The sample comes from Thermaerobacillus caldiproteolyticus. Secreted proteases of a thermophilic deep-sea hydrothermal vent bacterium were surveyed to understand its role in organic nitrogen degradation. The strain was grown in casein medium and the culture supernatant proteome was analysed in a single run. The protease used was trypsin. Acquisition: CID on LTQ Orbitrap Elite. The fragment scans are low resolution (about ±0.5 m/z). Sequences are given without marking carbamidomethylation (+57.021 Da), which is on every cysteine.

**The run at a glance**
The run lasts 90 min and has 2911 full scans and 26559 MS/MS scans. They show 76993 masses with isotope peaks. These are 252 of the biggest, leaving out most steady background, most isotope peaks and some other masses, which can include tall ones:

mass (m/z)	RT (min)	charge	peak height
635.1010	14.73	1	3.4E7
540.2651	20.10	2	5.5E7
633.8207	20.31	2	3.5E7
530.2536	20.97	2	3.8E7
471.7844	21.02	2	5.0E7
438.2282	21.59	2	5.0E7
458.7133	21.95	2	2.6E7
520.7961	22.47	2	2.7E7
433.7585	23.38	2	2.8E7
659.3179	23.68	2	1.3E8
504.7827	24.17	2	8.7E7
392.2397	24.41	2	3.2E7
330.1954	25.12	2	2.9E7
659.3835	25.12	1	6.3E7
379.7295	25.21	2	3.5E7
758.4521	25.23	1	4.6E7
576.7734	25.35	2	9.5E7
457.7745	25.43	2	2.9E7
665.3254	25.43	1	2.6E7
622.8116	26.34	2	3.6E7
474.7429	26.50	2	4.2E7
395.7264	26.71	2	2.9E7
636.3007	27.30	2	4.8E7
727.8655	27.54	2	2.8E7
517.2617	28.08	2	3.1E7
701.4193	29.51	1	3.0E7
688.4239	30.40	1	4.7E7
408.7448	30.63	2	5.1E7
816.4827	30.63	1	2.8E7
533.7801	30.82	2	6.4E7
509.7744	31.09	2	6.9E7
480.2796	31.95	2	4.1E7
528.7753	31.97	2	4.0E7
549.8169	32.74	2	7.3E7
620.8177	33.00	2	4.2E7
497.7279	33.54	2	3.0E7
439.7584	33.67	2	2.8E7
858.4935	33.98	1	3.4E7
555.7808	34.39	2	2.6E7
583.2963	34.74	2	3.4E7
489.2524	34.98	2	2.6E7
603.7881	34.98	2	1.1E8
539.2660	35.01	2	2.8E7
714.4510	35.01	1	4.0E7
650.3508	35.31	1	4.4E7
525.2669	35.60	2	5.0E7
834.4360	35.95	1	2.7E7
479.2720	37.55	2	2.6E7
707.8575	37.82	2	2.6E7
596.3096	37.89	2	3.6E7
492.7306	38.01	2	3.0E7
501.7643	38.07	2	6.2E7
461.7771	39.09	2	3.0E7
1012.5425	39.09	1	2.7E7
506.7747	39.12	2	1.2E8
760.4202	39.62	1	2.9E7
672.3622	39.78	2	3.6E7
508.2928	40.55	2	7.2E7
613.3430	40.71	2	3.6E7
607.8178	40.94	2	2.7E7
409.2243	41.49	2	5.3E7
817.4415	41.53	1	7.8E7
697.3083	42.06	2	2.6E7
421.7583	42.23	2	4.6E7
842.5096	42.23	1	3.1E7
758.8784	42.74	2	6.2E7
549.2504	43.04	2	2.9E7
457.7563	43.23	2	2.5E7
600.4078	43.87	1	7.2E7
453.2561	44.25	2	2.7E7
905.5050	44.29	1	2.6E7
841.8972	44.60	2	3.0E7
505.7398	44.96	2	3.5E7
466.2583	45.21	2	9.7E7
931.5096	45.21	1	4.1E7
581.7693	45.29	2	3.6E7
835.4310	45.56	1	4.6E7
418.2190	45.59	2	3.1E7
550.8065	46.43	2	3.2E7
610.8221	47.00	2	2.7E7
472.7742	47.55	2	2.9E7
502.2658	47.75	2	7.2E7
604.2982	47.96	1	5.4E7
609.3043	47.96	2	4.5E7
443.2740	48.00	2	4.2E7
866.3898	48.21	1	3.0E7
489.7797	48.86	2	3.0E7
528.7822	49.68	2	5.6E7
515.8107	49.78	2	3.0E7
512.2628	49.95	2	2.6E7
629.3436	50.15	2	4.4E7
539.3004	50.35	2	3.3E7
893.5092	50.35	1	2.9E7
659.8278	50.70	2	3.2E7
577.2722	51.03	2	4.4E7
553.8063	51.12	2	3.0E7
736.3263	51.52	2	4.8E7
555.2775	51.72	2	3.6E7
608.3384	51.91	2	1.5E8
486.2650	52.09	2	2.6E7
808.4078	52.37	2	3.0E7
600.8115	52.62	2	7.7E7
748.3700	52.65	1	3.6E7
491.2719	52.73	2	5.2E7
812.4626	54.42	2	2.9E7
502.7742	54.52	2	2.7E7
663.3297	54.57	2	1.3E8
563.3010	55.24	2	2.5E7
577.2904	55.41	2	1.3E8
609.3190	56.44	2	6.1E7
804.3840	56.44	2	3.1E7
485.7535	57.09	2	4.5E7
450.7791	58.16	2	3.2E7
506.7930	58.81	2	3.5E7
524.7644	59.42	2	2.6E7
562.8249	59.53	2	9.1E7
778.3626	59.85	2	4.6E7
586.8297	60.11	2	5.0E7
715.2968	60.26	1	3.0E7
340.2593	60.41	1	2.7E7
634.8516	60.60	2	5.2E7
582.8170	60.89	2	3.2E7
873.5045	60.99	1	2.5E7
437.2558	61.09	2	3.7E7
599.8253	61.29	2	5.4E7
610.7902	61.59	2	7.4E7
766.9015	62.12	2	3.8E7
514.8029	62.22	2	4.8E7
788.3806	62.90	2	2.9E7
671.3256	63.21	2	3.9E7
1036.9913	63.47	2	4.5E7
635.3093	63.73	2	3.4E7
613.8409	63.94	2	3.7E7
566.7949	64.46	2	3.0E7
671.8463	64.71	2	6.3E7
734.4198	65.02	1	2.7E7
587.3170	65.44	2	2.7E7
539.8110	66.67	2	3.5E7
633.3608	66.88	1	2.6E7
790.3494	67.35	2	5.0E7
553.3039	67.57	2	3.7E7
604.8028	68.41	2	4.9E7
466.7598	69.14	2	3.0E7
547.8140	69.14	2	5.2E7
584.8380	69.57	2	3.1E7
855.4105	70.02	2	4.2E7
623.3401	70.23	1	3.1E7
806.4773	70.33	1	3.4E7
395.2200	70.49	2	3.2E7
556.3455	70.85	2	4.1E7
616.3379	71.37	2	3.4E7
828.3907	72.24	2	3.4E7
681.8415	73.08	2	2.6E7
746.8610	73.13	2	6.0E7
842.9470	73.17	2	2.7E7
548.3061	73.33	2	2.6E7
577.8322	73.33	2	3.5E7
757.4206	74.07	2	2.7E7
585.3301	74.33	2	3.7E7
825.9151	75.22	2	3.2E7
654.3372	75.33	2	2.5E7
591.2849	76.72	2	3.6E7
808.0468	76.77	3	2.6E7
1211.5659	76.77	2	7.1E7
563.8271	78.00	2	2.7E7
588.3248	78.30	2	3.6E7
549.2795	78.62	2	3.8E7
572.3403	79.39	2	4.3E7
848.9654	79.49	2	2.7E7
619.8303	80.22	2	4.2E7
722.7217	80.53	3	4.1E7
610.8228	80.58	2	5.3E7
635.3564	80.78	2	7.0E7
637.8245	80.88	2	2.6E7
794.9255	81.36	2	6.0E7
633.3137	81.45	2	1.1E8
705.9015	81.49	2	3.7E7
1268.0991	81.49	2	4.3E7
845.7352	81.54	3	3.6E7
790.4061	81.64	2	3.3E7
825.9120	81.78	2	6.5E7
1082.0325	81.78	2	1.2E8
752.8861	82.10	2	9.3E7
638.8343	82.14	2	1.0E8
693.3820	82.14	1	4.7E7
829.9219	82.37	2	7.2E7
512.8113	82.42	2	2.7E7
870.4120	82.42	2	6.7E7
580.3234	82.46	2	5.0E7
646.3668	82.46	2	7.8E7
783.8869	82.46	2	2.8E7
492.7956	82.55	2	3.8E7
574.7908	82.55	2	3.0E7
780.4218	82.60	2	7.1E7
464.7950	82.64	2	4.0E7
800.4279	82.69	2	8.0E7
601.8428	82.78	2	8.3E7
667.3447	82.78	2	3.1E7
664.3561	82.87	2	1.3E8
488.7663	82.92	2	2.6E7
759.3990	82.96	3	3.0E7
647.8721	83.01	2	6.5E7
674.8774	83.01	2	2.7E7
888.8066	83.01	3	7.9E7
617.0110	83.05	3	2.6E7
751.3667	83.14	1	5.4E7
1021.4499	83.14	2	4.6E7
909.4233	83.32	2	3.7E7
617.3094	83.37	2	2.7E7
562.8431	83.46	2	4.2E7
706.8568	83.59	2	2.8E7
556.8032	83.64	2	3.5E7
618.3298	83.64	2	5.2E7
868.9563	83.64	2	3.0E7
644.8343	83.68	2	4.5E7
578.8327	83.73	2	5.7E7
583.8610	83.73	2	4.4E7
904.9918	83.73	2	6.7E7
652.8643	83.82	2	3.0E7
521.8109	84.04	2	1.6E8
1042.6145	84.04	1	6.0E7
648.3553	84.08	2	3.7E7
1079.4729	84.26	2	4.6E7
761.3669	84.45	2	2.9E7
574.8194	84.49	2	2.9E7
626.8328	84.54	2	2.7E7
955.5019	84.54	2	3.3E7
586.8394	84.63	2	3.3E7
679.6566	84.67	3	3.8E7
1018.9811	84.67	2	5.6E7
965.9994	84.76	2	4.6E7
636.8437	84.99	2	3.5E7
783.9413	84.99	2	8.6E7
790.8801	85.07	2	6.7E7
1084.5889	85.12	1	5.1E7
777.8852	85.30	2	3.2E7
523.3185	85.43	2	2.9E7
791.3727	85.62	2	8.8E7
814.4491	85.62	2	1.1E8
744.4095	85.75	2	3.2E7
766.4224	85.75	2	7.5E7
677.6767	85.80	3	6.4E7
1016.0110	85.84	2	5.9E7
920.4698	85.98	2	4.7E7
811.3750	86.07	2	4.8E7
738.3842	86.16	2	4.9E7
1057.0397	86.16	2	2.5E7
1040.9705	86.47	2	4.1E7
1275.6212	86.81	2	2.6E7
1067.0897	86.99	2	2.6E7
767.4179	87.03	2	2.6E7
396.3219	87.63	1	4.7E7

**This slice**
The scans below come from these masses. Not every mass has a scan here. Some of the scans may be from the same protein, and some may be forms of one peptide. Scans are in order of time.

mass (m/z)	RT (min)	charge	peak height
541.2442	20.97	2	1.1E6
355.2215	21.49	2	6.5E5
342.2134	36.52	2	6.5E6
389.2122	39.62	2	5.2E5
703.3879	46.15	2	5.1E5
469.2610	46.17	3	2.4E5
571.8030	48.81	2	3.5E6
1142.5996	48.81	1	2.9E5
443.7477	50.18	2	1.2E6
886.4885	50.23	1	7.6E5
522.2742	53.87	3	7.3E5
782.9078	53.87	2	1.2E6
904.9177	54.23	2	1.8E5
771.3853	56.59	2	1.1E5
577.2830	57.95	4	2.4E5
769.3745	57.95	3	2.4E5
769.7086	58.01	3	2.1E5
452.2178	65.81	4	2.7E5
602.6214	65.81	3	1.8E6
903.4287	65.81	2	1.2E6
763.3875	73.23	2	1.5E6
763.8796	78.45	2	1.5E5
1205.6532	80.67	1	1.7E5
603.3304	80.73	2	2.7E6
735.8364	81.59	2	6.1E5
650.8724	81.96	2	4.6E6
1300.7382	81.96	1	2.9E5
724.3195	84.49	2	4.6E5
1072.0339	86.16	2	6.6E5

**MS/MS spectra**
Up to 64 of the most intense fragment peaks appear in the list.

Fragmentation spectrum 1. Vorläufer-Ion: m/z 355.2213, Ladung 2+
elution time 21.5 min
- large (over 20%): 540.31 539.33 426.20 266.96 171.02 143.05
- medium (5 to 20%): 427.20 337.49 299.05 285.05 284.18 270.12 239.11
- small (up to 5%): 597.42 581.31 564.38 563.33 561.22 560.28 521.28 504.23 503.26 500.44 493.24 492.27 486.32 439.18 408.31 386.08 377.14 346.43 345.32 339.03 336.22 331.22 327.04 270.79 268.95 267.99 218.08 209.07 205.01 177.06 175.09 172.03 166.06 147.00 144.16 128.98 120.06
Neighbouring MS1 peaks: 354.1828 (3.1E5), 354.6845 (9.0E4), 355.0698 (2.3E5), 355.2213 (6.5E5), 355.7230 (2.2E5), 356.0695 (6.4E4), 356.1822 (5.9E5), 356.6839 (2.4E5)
Candidate: GILAHAK, favoured, 75%
Assigned peaks: 218.08 y2 | 426.20 y4 | 539.33 y5 | 270.12 y5++ | 171.02 b2 | 284.18 b3 | 492.27 b5 | 563.33 b6 | 521.28 y5-H2O | 143.05 a2 | 427.20 y4 iso1 | 493.24 b5 iso1 | 540.31 y5 iso1 | 564.38 b6 iso1

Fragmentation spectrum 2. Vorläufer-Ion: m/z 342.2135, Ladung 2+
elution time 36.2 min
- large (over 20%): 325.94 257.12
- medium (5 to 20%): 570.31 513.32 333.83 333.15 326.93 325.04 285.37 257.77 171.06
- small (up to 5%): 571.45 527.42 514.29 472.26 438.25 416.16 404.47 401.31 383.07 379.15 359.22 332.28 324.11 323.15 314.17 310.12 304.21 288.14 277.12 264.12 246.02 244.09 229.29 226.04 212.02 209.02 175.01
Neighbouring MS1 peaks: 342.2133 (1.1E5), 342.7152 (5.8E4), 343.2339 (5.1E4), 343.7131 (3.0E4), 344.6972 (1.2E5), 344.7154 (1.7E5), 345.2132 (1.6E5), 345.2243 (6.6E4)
Candidate: unidentified

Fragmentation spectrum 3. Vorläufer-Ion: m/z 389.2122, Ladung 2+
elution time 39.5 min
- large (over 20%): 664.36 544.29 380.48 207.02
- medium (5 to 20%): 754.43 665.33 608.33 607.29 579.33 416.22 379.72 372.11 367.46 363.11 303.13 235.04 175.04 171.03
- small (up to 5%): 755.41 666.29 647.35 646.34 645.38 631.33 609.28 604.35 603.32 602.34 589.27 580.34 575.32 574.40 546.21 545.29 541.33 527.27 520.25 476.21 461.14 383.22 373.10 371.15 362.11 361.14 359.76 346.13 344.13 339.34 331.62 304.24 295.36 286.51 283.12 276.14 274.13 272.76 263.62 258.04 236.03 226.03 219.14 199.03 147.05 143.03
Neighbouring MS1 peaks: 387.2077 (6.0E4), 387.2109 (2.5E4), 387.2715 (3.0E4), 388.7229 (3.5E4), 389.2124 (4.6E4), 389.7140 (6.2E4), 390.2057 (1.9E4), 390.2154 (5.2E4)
Candidate: LGSMLEK, favoured, 70%
Assigned peaks: 147.05 y1 | 276.14 y2 | 520.25 y4 | 607.29 y5 | 664.36 y6 | 171.03 b2 | 589.27 y5-H2O | 646.34 y6-H2O | 380.48 prec-H2O++ | 608.33 y5 iso1 | 665.33 y6 iso1

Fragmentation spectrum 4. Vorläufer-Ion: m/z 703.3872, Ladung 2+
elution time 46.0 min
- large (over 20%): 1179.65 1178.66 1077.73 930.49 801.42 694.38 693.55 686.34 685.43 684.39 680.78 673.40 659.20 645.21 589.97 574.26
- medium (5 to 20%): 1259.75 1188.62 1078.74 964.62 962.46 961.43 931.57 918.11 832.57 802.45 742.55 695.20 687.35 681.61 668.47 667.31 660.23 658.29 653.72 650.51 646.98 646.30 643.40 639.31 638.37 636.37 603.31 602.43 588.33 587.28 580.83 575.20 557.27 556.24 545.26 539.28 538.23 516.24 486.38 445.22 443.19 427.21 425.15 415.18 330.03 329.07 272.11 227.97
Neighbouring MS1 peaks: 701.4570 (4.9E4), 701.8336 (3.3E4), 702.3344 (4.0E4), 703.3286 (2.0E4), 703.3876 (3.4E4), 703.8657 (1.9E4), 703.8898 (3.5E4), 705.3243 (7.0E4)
Candidate: VQTFEKVEQVAK, secure, 99%
Assigned peaks: 445.22 y4 | 574.26 y5 | 673.40 y6 | 801.42 y7 | 930.49 y8 | 539.28 y9++ | 1178.66 y10 | 589.97 y10++ | 227.97 b2 | 329.07 b3 | 961.43 b8 | 1188.62 b10 | 1259.75 b11 | 427.21 y4-H2O | 556.24 y5-H2O | 587.28 b5-H2O | 575.20 y5 iso1 | 802.45 y7 iso1 | 931.57 y8 iso1 | 962.46 b8 iso1 | 1179.65 y10 iso1

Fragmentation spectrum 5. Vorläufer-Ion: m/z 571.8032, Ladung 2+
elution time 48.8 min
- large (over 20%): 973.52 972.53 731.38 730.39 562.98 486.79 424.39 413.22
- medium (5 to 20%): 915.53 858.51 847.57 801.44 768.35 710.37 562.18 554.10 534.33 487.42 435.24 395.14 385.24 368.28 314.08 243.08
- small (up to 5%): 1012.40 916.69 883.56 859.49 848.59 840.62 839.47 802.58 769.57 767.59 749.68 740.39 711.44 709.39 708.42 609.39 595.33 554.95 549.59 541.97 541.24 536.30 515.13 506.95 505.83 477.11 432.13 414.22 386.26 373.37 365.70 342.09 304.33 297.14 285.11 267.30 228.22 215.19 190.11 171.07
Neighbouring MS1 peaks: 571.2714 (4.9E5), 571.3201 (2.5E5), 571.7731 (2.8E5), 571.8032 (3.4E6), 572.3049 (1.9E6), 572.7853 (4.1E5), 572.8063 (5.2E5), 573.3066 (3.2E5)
Candidate: AVGGGAPVVMER, secure, 99%
Assigned peaks: 304.33 y2 | 435.24 y3 | 534.33 y4 | 730.39 y6 | 365.70 y6++ | 801.44 y7 | 858.51 y8 | 915.53 y9 | 972.53 y10 | 486.79 y10++ | 536.30 y11++ | 171.07 b2 | 228.22 b3 | 285.11 b4 | 413.22 b6 | 609.39 b8 | 708.42 b9 | 839.47 b10 | 395.14 b6-H2O | 314.08 a5 | 385.24 a6 | 562.98 prec-H2O++ | 414.22 b6 iso1 | 731.38 y6 iso1 | 802.58 y7 iso1 | 840.62 b10 iso1 | 859.49 y8 iso1 | 916.69 y9 iso1 | 973.52 y10 iso1

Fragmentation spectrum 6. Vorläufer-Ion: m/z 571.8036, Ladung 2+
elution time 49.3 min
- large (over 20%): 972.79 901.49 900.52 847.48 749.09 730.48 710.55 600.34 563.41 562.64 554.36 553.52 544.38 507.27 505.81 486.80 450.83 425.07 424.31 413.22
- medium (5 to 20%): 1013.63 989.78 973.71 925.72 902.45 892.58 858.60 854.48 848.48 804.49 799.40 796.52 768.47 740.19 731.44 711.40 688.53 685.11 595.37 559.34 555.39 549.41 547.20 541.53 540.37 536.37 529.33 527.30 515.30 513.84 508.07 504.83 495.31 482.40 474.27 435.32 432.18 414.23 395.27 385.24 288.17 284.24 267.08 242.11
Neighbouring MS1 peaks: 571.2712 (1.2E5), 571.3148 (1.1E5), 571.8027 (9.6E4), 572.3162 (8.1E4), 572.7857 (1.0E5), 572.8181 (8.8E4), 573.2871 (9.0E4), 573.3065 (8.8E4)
Same precursor as scan 5. The peaks in common include scan 5's b6, y3, y6, y8, y10, y10++ and y11++.
Candidate: AVGGGAPVVMER, probable, 90%
Assigned peaks: 435.32 y3 | 730.48 y6 | 858.60 y8 | 972.79 y10 | 486.80 y10++ | 536.37 y11++ | 413.22 b6 | 267.08 b4-H2O | 395.27 b6-H2O | 562.64 prec-H2O++ | 414.23 b6 iso1 | 731.44 y6 iso1 | 973.71 y10 iso1

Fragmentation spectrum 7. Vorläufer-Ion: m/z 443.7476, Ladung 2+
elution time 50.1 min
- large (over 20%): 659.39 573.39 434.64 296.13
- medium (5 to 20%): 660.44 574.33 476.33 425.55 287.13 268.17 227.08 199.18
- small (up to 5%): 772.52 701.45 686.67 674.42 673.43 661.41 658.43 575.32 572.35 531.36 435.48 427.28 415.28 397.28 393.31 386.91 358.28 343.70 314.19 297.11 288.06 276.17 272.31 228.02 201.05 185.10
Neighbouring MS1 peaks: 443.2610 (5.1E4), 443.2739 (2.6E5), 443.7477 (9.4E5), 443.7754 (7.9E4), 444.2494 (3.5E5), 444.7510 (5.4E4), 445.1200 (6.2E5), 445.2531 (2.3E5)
Candidate: EAIPSLEK, secure, 98%
Assigned peaks: 476.33 y4 | 573.39 y5 | 287.13 y5++ | 343.70 y6++ | 201.05 b2 | 314.19 b3 | 296.13 b3-H2O | 393.31 b4-H2O | 434.64 prec-H2O++ | 574.33 y5 iso1

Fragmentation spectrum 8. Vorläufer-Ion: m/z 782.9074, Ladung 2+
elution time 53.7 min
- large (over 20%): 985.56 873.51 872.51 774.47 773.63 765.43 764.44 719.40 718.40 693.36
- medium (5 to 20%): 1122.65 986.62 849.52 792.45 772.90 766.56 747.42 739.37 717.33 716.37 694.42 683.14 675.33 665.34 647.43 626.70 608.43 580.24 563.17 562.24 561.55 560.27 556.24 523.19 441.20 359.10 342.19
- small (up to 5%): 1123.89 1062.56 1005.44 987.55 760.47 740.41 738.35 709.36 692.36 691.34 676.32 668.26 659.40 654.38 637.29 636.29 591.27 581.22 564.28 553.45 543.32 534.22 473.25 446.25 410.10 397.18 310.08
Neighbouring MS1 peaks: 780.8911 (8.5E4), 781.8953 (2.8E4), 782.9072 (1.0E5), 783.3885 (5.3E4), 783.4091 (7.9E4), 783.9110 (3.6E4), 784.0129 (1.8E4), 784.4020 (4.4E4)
Candidate: EALEHIVGGVNSPSR, secure, 99%
Assigned peaks: 446.25 y4 | 560.27 y5 | 659.40 y6 | 716.37 y7 | 872.51 y9 | 985.56 y10 | 1122.65 y11 | 718.40 y14++ | 580.24 b5 | 693.36 b6 | 792.45 b7 | 849.52 b8 | 342.19 y3-NH3 | 543.32 y5-NH3 | 562.24 b5-H2O | 675.33 b6-H2O | 665.34 a6 | 764.44 a7 | 563.17 b5-H2O iso1 | 581.22 b5 iso1 | 694.42 b6 iso1 | 717.33 y7 iso1 | 873.51 y9 iso1 | 986.62 y10 iso1

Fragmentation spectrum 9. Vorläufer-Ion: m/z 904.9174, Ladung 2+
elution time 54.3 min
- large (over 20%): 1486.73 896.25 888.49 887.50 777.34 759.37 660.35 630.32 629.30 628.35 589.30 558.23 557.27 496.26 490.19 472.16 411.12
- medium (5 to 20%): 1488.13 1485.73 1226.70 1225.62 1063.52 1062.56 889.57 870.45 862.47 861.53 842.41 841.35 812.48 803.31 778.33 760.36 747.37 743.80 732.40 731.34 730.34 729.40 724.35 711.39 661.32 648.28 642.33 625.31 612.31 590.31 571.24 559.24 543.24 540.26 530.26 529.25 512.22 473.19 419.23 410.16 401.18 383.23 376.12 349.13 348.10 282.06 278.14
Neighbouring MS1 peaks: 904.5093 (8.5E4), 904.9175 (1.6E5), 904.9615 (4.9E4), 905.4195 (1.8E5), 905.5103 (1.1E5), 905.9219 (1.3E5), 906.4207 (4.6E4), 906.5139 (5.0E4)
Candidate: EGHPYYNTDCVVIGGK, probable, 90%
Assigned peaks: 1062.56 y10 | 1225.62 y11 | 1485.73 y13 | 747.37 b6 | 861.53 b7 | 729.40 b6-H2O | 896.25 prec-H2O++ | 730.34 b6-H2O iso1 | 1226.70 y11 iso1

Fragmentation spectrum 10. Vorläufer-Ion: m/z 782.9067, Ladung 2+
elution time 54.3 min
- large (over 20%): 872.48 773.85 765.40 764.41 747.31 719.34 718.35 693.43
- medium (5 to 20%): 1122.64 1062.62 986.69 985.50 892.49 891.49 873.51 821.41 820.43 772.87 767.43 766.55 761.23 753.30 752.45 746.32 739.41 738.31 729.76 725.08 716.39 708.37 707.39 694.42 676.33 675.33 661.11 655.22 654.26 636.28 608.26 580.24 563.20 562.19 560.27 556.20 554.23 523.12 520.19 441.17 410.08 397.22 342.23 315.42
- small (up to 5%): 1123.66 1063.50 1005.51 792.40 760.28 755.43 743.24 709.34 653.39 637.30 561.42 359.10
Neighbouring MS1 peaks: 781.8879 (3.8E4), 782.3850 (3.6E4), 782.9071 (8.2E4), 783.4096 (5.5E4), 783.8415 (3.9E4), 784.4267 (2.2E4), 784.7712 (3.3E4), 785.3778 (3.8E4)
Same precursor as scan 8. The peaks in common include that scan's b6, b7, y5, y7, y9, y10, y11 and y14++.
Candidate: EALEHIVGGVNSPSR, secure, 99%
Assigned peaks: 560.27 y5 | 716.39 y7 | 872.48 y9 | 985.50 y10 | 1122.64 y11 | 718.35 y14++ | 580.24 b5 | 693.43 b6 | 792.40 b7 | 1005.51 b10 | 342.23 y3-NH3 | 755.43 y8-H2O | 562.19 b5-H2O | 675.33 b6-H2O | 764.41 a7 | 773.85 prec-H2O++ | 563.20 b5-H2O iso1 | 694.42 b6 iso1 | 873.51 y9 iso1 | 986.69 y10 iso1 | 1123.66 y11 iso1

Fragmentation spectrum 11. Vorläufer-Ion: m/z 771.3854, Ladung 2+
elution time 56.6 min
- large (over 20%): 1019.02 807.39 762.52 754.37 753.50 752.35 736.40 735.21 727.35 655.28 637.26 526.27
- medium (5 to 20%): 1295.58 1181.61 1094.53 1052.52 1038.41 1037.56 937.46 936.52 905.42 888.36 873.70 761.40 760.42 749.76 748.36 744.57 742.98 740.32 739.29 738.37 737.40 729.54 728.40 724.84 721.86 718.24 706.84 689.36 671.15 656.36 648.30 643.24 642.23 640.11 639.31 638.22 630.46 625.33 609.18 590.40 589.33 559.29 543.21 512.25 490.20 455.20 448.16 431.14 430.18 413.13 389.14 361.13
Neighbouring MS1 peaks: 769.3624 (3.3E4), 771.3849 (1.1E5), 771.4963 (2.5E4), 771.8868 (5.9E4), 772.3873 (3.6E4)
Candidate: FVNSGTEAVM(+15.99)TTIR, secure, 99%
Assigned peaks: 389.14 y3 | 490.20 y4 | 637.26 y5 | 736.40 y6 | 807.39 y7 | 936.52 y8 | 1037.56 y9 | 1094.53 y10 | 1181.61 y11 | 1295.58 y12 | 648.30 y12++ | 361.13 b3 | 448.16 b4 | 735.21 b7 | 905.42 b9 | 1052.52 b10 | 639.31 y12-H2O++ | 430.18 b4-H2O | 589.33 b6-NH3 | 718.24 b7-NH3 | 888.36 b9-NH3 | 762.52 prec-H2O++ | 638.22 y5 iso1 | 737.40 y6 iso1 | 937.46 y8 iso1 | 1038.41 y9 iso1

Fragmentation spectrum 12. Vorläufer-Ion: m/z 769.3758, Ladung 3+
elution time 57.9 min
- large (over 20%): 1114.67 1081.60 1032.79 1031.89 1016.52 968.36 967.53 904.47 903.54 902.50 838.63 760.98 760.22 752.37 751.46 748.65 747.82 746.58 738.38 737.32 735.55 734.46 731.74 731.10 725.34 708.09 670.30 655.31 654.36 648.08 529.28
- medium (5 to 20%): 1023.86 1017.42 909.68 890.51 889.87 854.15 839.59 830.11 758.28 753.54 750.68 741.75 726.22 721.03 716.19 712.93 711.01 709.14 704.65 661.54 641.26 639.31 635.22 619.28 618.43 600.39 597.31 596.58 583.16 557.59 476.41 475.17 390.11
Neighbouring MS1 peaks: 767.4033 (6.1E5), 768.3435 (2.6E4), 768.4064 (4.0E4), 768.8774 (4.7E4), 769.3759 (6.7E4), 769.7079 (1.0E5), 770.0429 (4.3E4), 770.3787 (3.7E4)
Candidate: DKEKFDEHYFETHAPITAK, secure, 99%
Assigned peaks: 529.28 y5 | 600.39 y6 | 737.32 y7 | 1114.67 y10 | 557.59 y10++ | 639.31 y11++ | 708.09 y12++ | 830.11 y14++ | 1031.89 y17++ | 731.10 y18+++ | 648.08 b5 | 670.30 b10++ | 854.15 b13++ | 967.53 y9 or y16++

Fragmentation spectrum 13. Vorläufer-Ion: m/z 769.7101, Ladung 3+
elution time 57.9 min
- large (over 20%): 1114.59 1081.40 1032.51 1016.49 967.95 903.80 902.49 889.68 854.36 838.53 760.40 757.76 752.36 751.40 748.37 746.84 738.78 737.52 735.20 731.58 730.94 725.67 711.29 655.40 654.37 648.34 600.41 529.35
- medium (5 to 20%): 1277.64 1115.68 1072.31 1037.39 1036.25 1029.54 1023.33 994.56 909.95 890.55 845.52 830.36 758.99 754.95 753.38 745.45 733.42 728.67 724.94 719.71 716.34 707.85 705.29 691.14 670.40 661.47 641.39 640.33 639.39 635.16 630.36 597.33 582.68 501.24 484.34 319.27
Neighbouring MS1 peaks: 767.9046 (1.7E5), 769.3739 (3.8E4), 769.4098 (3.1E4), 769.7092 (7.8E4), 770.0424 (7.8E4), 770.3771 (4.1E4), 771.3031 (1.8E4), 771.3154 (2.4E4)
Candidate: DKEKFDEHYFETHAPITAK via the M+1 peak, secure, 99%
Assigned peaks: 319.27 y3 | 529.35 y5 | 600.41 y6 | 737.52 y7 | 838.53 y8 | 1114.59 y10 | 1277.64 y11 | 639.39 y11++ | 707.85 y12++ | 903.80 y15++ | 967.95 y16++ | 501.24 b4 | 648.34 b5 | 1029.54 b8 | 670.40 b10++ | 735.20 b11++ | 854.36 b13++ | 889.68 b14++ | 994.56 b16++ | 745.45 b6-H2O | 661.47 b10-H2O++ | 1036.25 b17-H2O++ | 484.34 y9++ or b4-NH3 | 630.36 b5-H2O or y11-H2O++ | 1115.68 y10 iso1

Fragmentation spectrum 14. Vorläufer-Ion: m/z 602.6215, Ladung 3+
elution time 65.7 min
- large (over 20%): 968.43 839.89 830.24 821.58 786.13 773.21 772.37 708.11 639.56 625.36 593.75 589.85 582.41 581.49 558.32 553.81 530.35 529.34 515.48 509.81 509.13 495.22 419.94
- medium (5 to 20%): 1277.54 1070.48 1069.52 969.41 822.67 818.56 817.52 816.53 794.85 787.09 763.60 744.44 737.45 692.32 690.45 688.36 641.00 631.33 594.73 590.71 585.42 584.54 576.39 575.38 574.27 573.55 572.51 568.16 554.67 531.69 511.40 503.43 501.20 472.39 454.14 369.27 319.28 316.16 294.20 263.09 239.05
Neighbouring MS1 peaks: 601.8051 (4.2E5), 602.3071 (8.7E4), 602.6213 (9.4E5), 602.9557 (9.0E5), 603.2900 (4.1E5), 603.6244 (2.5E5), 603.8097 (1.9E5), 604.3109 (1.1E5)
Candidate: FDEHYFETHAPITAK, secure, 99%
Assigned peaks: 319.28 y3 | 737.45 y7 | 369.27 y7++ | 419.94 y8++ | 708.11 y12++ | 472.39 y12+++ | 772.37 y13++ | 515.48 y13+++ | 263.09 b2 | 692.32 b5 | 968.43 b7 | 1069.52 b8 | 1277.54 b10 | 744.44 b12++ | 794.85 b13++ | 582.41 y6-H2O | 786.13 b13-H2O++ | 511.40 y5-H2O or b4-H2O | 529.34 y5 or b4 | 639.56 y11++ or b10++ | 830.24 y14++ or b14++ | 969.41 b7 iso1 | 1070.48 b8 iso1

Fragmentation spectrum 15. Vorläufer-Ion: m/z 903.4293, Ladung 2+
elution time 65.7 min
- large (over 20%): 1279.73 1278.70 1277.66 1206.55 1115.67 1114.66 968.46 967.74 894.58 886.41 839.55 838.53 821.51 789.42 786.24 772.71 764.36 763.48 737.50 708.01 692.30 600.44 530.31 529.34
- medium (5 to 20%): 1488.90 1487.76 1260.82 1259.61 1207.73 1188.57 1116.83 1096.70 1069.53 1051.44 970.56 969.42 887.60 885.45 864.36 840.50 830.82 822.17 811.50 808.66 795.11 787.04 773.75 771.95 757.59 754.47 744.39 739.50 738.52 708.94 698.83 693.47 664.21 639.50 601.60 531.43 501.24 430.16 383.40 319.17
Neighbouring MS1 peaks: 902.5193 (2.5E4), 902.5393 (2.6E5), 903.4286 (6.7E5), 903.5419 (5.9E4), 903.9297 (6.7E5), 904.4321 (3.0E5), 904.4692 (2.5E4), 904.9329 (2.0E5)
The same neutral mass as scan 14, at another charge and at about the same time. Shared peaks include scan 14's b7, b8, b12++, b13++, y3, y7, y12++ and y13++.
Candidate: FDEHYFETHAPITAK, secure, 99%
Assigned peaks: 319.17 y3 | 600.44 y6 | 737.50 y7 | 838.53 y8 | 967.74 y9 | 1114.66 y10 | 1277.66 y11 | 708.01 y12++ | 772.71 y13++ | 692.30 b5 | 839.55 b6 | 968.46 b7 | 1069.53 b8 | 1206.55 b9 | 1487.76 b12 | 744.39 b12++ | 795.11 b13++ | 1096.70 y10-H2O | 1051.44 b8-H2O | 1188.57 b9-H2O | 1259.61 b10-H2O | 501.24 a4 | 811.50 a6 | 529.34 y5 or b4 | 639.50 y11++ or b10++ | 894.58 prec-H2O++ | 601.60 y6 iso1 | 693.47 b5 iso1 | 738.52 y7 iso1 | 840.50 b6 iso1 | 969.42 b7 iso1 | 1115.67 y10 iso1 | 1207.73 b9 iso1 | 1278.70 y11 iso1 | 1488.90 b12 iso1

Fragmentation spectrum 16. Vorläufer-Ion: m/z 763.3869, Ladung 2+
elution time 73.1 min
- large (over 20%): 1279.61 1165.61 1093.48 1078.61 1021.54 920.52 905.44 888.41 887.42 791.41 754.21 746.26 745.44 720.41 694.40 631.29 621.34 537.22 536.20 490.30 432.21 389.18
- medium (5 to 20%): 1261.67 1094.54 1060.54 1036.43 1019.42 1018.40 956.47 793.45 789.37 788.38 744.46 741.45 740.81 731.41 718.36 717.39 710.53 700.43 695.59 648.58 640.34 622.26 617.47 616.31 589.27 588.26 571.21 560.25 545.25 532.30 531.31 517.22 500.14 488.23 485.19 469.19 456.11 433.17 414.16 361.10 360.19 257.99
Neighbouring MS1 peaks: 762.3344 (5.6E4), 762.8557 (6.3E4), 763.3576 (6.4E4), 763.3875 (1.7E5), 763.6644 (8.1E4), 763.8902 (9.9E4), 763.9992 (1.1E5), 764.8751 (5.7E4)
Compared with scan 11, this peptide measures about 16.00 Da lighter. The peaks in common include scan 11's b9, y3 and y4. Moved by the same mass: that scan's b10 to 1036.43, y5 to 621.34, y6 to 720.41, y7 to 791.41, y8 to 920.52.
Candidate: FVNSGTEAVMTTIR, secure, 99%
Assigned peaks: 389.18 y3 | 490.30 y4 | 621.34 y5 | 720.41 y6 | 791.41 y7 | 920.52 y8 | 1021.54 y9 | 1078.61 y10 | 1165.61 y11 | 1279.61 y12 | 640.34 y12++ | 905.44 b9 | 1036.43 b10 | 1060.54 y10-H2O | 1261.67 y12-H2O | 488.23 b5-NH3 | 588.26 b6-H2O | 717.39 b7-H2O | 718.36 b7-NH3 | 788.38 b8-H2O | 789.37 b8-NH3 | 887.42 b9-H2O | 888.41 b9-NH3 | 1018.40 b10-H2O | 754.21 prec-H2O++ | 622.26 y5 iso1

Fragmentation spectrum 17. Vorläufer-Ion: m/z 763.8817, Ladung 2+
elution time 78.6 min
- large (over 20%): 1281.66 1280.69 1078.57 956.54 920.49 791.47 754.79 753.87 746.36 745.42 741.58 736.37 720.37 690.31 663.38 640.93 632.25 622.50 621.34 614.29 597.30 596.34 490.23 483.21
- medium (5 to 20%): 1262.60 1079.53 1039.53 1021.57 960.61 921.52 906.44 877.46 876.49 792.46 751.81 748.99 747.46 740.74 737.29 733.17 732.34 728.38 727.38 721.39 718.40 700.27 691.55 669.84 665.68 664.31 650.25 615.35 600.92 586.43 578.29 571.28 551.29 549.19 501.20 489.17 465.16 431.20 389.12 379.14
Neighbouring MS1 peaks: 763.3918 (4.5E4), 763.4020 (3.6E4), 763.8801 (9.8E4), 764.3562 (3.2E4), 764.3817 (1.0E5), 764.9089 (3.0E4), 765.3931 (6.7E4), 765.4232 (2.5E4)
Compared with scan 16, this peptide measures about 0.99 Da heavier. Recurring here: that scan's y3, y4, y5, y6, y7, y8, y9 and y10.
Candidate: FVN(+0.98)SGTEAVMTTIR, probable, 95%
Assigned peaks: 389.12 y3 | 490.23 y4 | 621.34 y5 | 720.37 y6 | 791.47 y7 | 920.49 y8 | 1021.57 y9 | 1078.57 y10 | 1280.69 y12 | 640.93 y12++ | 690.31 y13++ | 736.37 b7 | 906.44 b9 | 1262.60 y12-H2O | 431.20 b4-H2O | 489.17 b5-NH3 | 718.40 b7-H2O | 754.79 prec-H2O++ | 622.50 y5 iso1 | 721.39 y6 iso1 | 737.29 b7 iso1 | 792.46 y7 iso1 | 921.52 y8 iso1 | 1079.53 y10 iso1 | 1281.66 y12 iso1

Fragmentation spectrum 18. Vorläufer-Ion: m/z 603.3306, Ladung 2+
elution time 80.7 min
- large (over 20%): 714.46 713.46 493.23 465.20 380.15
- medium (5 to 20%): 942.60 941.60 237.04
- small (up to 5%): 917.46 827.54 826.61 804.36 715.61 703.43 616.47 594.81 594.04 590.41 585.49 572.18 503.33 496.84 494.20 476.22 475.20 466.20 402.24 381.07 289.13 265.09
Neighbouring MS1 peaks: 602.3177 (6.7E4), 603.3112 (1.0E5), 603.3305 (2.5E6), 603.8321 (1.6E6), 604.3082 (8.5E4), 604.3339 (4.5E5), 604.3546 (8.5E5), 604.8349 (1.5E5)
Candidate: TYDIPITINR, secure, 99%
Assigned peaks: 402.24 y3 | 503.33 y4 | 713.46 y6 | 826.61 y7 | 941.60 y8 | 265.09 b2 | 380.15 b3 | 493.23 b4 | 703.43 b6 | 475.20 b4-H2O | 237.04 a2 | 465.20 a4 | 381.07 b3 iso1 | 476.22 b4-H2O iso1 | 494.20 b4 iso1 | 714.46 y6 iso1 | 827.54 y7 iso1 | 942.60 y8 iso1

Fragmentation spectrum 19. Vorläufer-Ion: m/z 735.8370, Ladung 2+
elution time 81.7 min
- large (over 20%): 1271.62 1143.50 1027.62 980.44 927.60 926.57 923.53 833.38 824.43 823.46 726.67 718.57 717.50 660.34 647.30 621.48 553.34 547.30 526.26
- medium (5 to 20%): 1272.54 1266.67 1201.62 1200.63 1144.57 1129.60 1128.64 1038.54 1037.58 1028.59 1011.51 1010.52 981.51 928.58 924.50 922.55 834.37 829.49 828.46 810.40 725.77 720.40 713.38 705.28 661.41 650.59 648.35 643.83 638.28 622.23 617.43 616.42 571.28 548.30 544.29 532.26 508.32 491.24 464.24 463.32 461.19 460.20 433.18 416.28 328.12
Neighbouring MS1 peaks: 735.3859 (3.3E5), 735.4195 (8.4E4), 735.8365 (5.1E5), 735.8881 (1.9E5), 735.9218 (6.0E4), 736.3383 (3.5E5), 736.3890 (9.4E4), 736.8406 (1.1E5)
Candidate: AQGAYFWDVDGNK, secure, 99%
Assigned peaks: 433.18 y4 | 532.26 y5 | 647.30 y6 | 833.38 y7 | 980.44 y8 | 1143.50 y9 | 1271.62 y11 | 328.12 b4 | 491.24 b5 | 638.28 b6 | 416.28 y4-NH3 | 463.32 a5 | 1010.52 a9 | 648.35 y6 iso1 | 834.37 y7 iso1 | 981.51 y8 iso1 | 1144.57 y9 iso1 | 1272.54 y11 iso1

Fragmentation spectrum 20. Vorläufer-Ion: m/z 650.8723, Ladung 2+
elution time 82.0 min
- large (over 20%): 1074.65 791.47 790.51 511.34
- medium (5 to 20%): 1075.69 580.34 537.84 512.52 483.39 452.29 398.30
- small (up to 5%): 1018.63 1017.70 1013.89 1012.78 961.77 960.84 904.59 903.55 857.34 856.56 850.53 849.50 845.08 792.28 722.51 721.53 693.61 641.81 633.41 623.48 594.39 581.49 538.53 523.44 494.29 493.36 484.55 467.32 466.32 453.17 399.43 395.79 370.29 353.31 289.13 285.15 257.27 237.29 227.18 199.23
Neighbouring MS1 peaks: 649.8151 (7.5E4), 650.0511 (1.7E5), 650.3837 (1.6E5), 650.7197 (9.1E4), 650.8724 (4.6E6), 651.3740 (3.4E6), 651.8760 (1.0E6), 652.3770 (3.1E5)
Candidate: IIGGGLPIGAYGGR, secure, 99%
Assigned peaks: 452.29 y4 | 523.44 y5 | 580.34 y6 | 790.51 y8 | 395.79 y8++ | 903.55 y9 | 1017.70 y11 | 1074.65 y12 | 537.84 y12++ | 594.39 y13++ | 227.18 b2 | 398.30 b5 | 511.34 b6 | 721.53 b8 | 849.50 b10 | 493.36 b6-H2O | 199.23 a2 | 370.29 a5 | 483.39 a6 | 399.43 b5 iso1 | 453.17 y4 iso1 | 494.29 b6-H2O iso1 | 512.52 b6 iso1 | 581.49 y6 iso1 | 722.51 b8 iso1 | 791.47 y8 iso1 | 850.53 b10 iso1 | 904.59 y9 iso1 | 1018.63 y11 iso1 | 1075.69 y12 iso1

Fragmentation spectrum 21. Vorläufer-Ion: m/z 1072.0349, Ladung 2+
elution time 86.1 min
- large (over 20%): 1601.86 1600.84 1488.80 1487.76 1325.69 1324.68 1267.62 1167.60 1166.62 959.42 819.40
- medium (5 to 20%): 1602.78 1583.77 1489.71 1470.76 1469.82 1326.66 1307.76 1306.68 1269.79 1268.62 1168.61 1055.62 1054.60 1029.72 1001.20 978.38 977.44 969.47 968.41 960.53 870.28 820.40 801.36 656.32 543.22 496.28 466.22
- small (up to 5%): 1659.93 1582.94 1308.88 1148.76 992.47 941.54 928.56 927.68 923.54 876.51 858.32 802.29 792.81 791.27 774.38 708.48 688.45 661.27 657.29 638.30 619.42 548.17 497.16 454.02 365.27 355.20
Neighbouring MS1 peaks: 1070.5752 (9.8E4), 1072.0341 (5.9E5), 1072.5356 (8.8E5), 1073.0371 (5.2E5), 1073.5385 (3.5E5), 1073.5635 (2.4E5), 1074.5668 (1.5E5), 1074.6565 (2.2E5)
Candidate: AAEN(+0.98)GVLYGTPTPYEITFAK, probable, 95%
Assigned peaks: 365.27 y3 | 466.22 y4 | 708.48 y6 | 968.41 y8 | 1166.62 y10 | 1267.62 y11 | 1324.68 y12 | 1487.76 y13 | 1600.84 y14 | 1001.20 y18++ | 543.22 b6 | 656.32 b7 | 819.40 b8 | 876.51 b9 | 977.44 b10 | 1306.68 y12-H2O | 1469.82 y13-H2O | 1582.94 y14-H2O | 1583.77 y14-NH3 | 638.30 b7-H2O | 801.36 b8-H2O | 858.32 b9-H2O | 959.42 b10-H2O | 1659.93 b16-H2O | 657.29 b7 iso1 | 820.40 b8 iso1 | 960.53 b10-H2O iso1 | 969.47 y8 iso1 | 978.38 b10 iso1 | 1167.60 y10 iso1 | 1268.62 y11 iso1 | 1307.76 y12-H2O iso1 | 1325.69 y12 iso1 | 1488.80 y13 iso1 | 1601.86 y14 iso1

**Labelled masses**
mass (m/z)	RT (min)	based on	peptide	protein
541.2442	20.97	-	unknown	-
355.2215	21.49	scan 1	GILAHAK (uncertain)	hemL, if the peptide is right
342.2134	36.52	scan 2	unknown	-
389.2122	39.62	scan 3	LGSMLEK (uncertain)	hemL, if the peptide is right
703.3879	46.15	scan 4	VQTFEKVEQVAK	Thioredoxin reductase (NADPH) (A0A7V9Z6N7)
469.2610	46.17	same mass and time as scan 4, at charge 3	VQTFEKVEQVAK	Thioredoxin reductase (NADPH) (A0A7V9Z6N7)
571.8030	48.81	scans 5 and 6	AVGGGAPVVMER	hemL
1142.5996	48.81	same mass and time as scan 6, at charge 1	AVGGGAPVVMER	hemL
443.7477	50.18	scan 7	EAIPSLEK	hemL
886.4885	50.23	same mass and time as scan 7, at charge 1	EAIPSLEK	hemL
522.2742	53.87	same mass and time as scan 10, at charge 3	EALEHIVGGVNSPSR	hemL
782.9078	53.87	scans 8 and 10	EALEHIVGGVNSPSR	hemL
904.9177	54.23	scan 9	EGHPYYNTDCVVIGGK	Thioredoxin reductase (NADPH) (A0A7V9Z6N7)
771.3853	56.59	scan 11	FVNSGTEAVM(+15.99)TTIR	hemL
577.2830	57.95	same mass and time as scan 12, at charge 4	DKEKFDEHYFETHAPITAK	Uncharacterized protein (TIGR02118 family) (A0A7W0C053)
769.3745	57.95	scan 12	DKEKFDEHYFETHAPITAK	Uncharacterized protein (TIGR02118 family) (A0A7W0C053)
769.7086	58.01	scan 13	DKEKFDEHYFETHAPITAK via the M+1 peak	Uncharacterized protein (TIGR02118 family) (A0A7W0C053)
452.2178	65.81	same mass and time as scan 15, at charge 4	FDEHYFETHAPITAK	Uncharacterized protein (TIGR02118 family) (A0A7W0C053)
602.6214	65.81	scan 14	FDEHYFETHAPITAK	Uncharacterized protein (TIGR02118 family) (A0A7W0C053)
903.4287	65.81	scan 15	FDEHYFETHAPITAK	Uncharacterized protein (TIGR02118 family) (A0A7W0C053)
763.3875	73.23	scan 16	FVNSGTEAVMTTIR	hemL
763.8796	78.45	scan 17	FVN(+0.98)SGTEAVMTTIR	hemL
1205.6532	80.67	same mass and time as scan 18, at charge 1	TYDIPITINR	hemL
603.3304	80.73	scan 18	TYDIPITINR	hemL
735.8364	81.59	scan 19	AQGAYFWDVDGNK	hemL
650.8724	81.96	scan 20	IIGGGLPIGAYGGR	hemL
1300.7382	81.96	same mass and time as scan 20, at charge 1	IIGGGLPIGAYGGR	hemL
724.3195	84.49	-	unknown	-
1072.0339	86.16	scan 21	AAEN(+0.98)GVLYGTPTPYEITFAK	hemL

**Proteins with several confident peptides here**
- Scans 4 and 9: 2 peptides of Thioredoxin reductase (NADPH) (HNR31_001772, A0A7V9Z6N7, Thermaerobacillus caldiproteolyticus). These scans cover residues 91-102 and 151-166 of its 324 residues.
- Scans 5, 6, 7, 8, 10, 11, 16, 17, 18, 19, 20 and 21: 8 peptides of Glutamate-1-semialdehyde 2,1-aminomutase (hemL, A0A7W0C131, Thermaerobacillus caldiproteolyticus). These scans cover residues 12-26, 30-54, 81-100, 104-111, 114-127, 269-282 and 344-353 of its 430 residues. Scans 1 and 3 may belong here too.
- Scans 12, 13, 14 and 15: 2 peptides of Uncharacterized protein (TIGR02118 family) (HNR31_001944, A0A7W0C053, Thermaerobacillus caldiproteolyticus). These scans cover residues 13-31 of its 103 residues.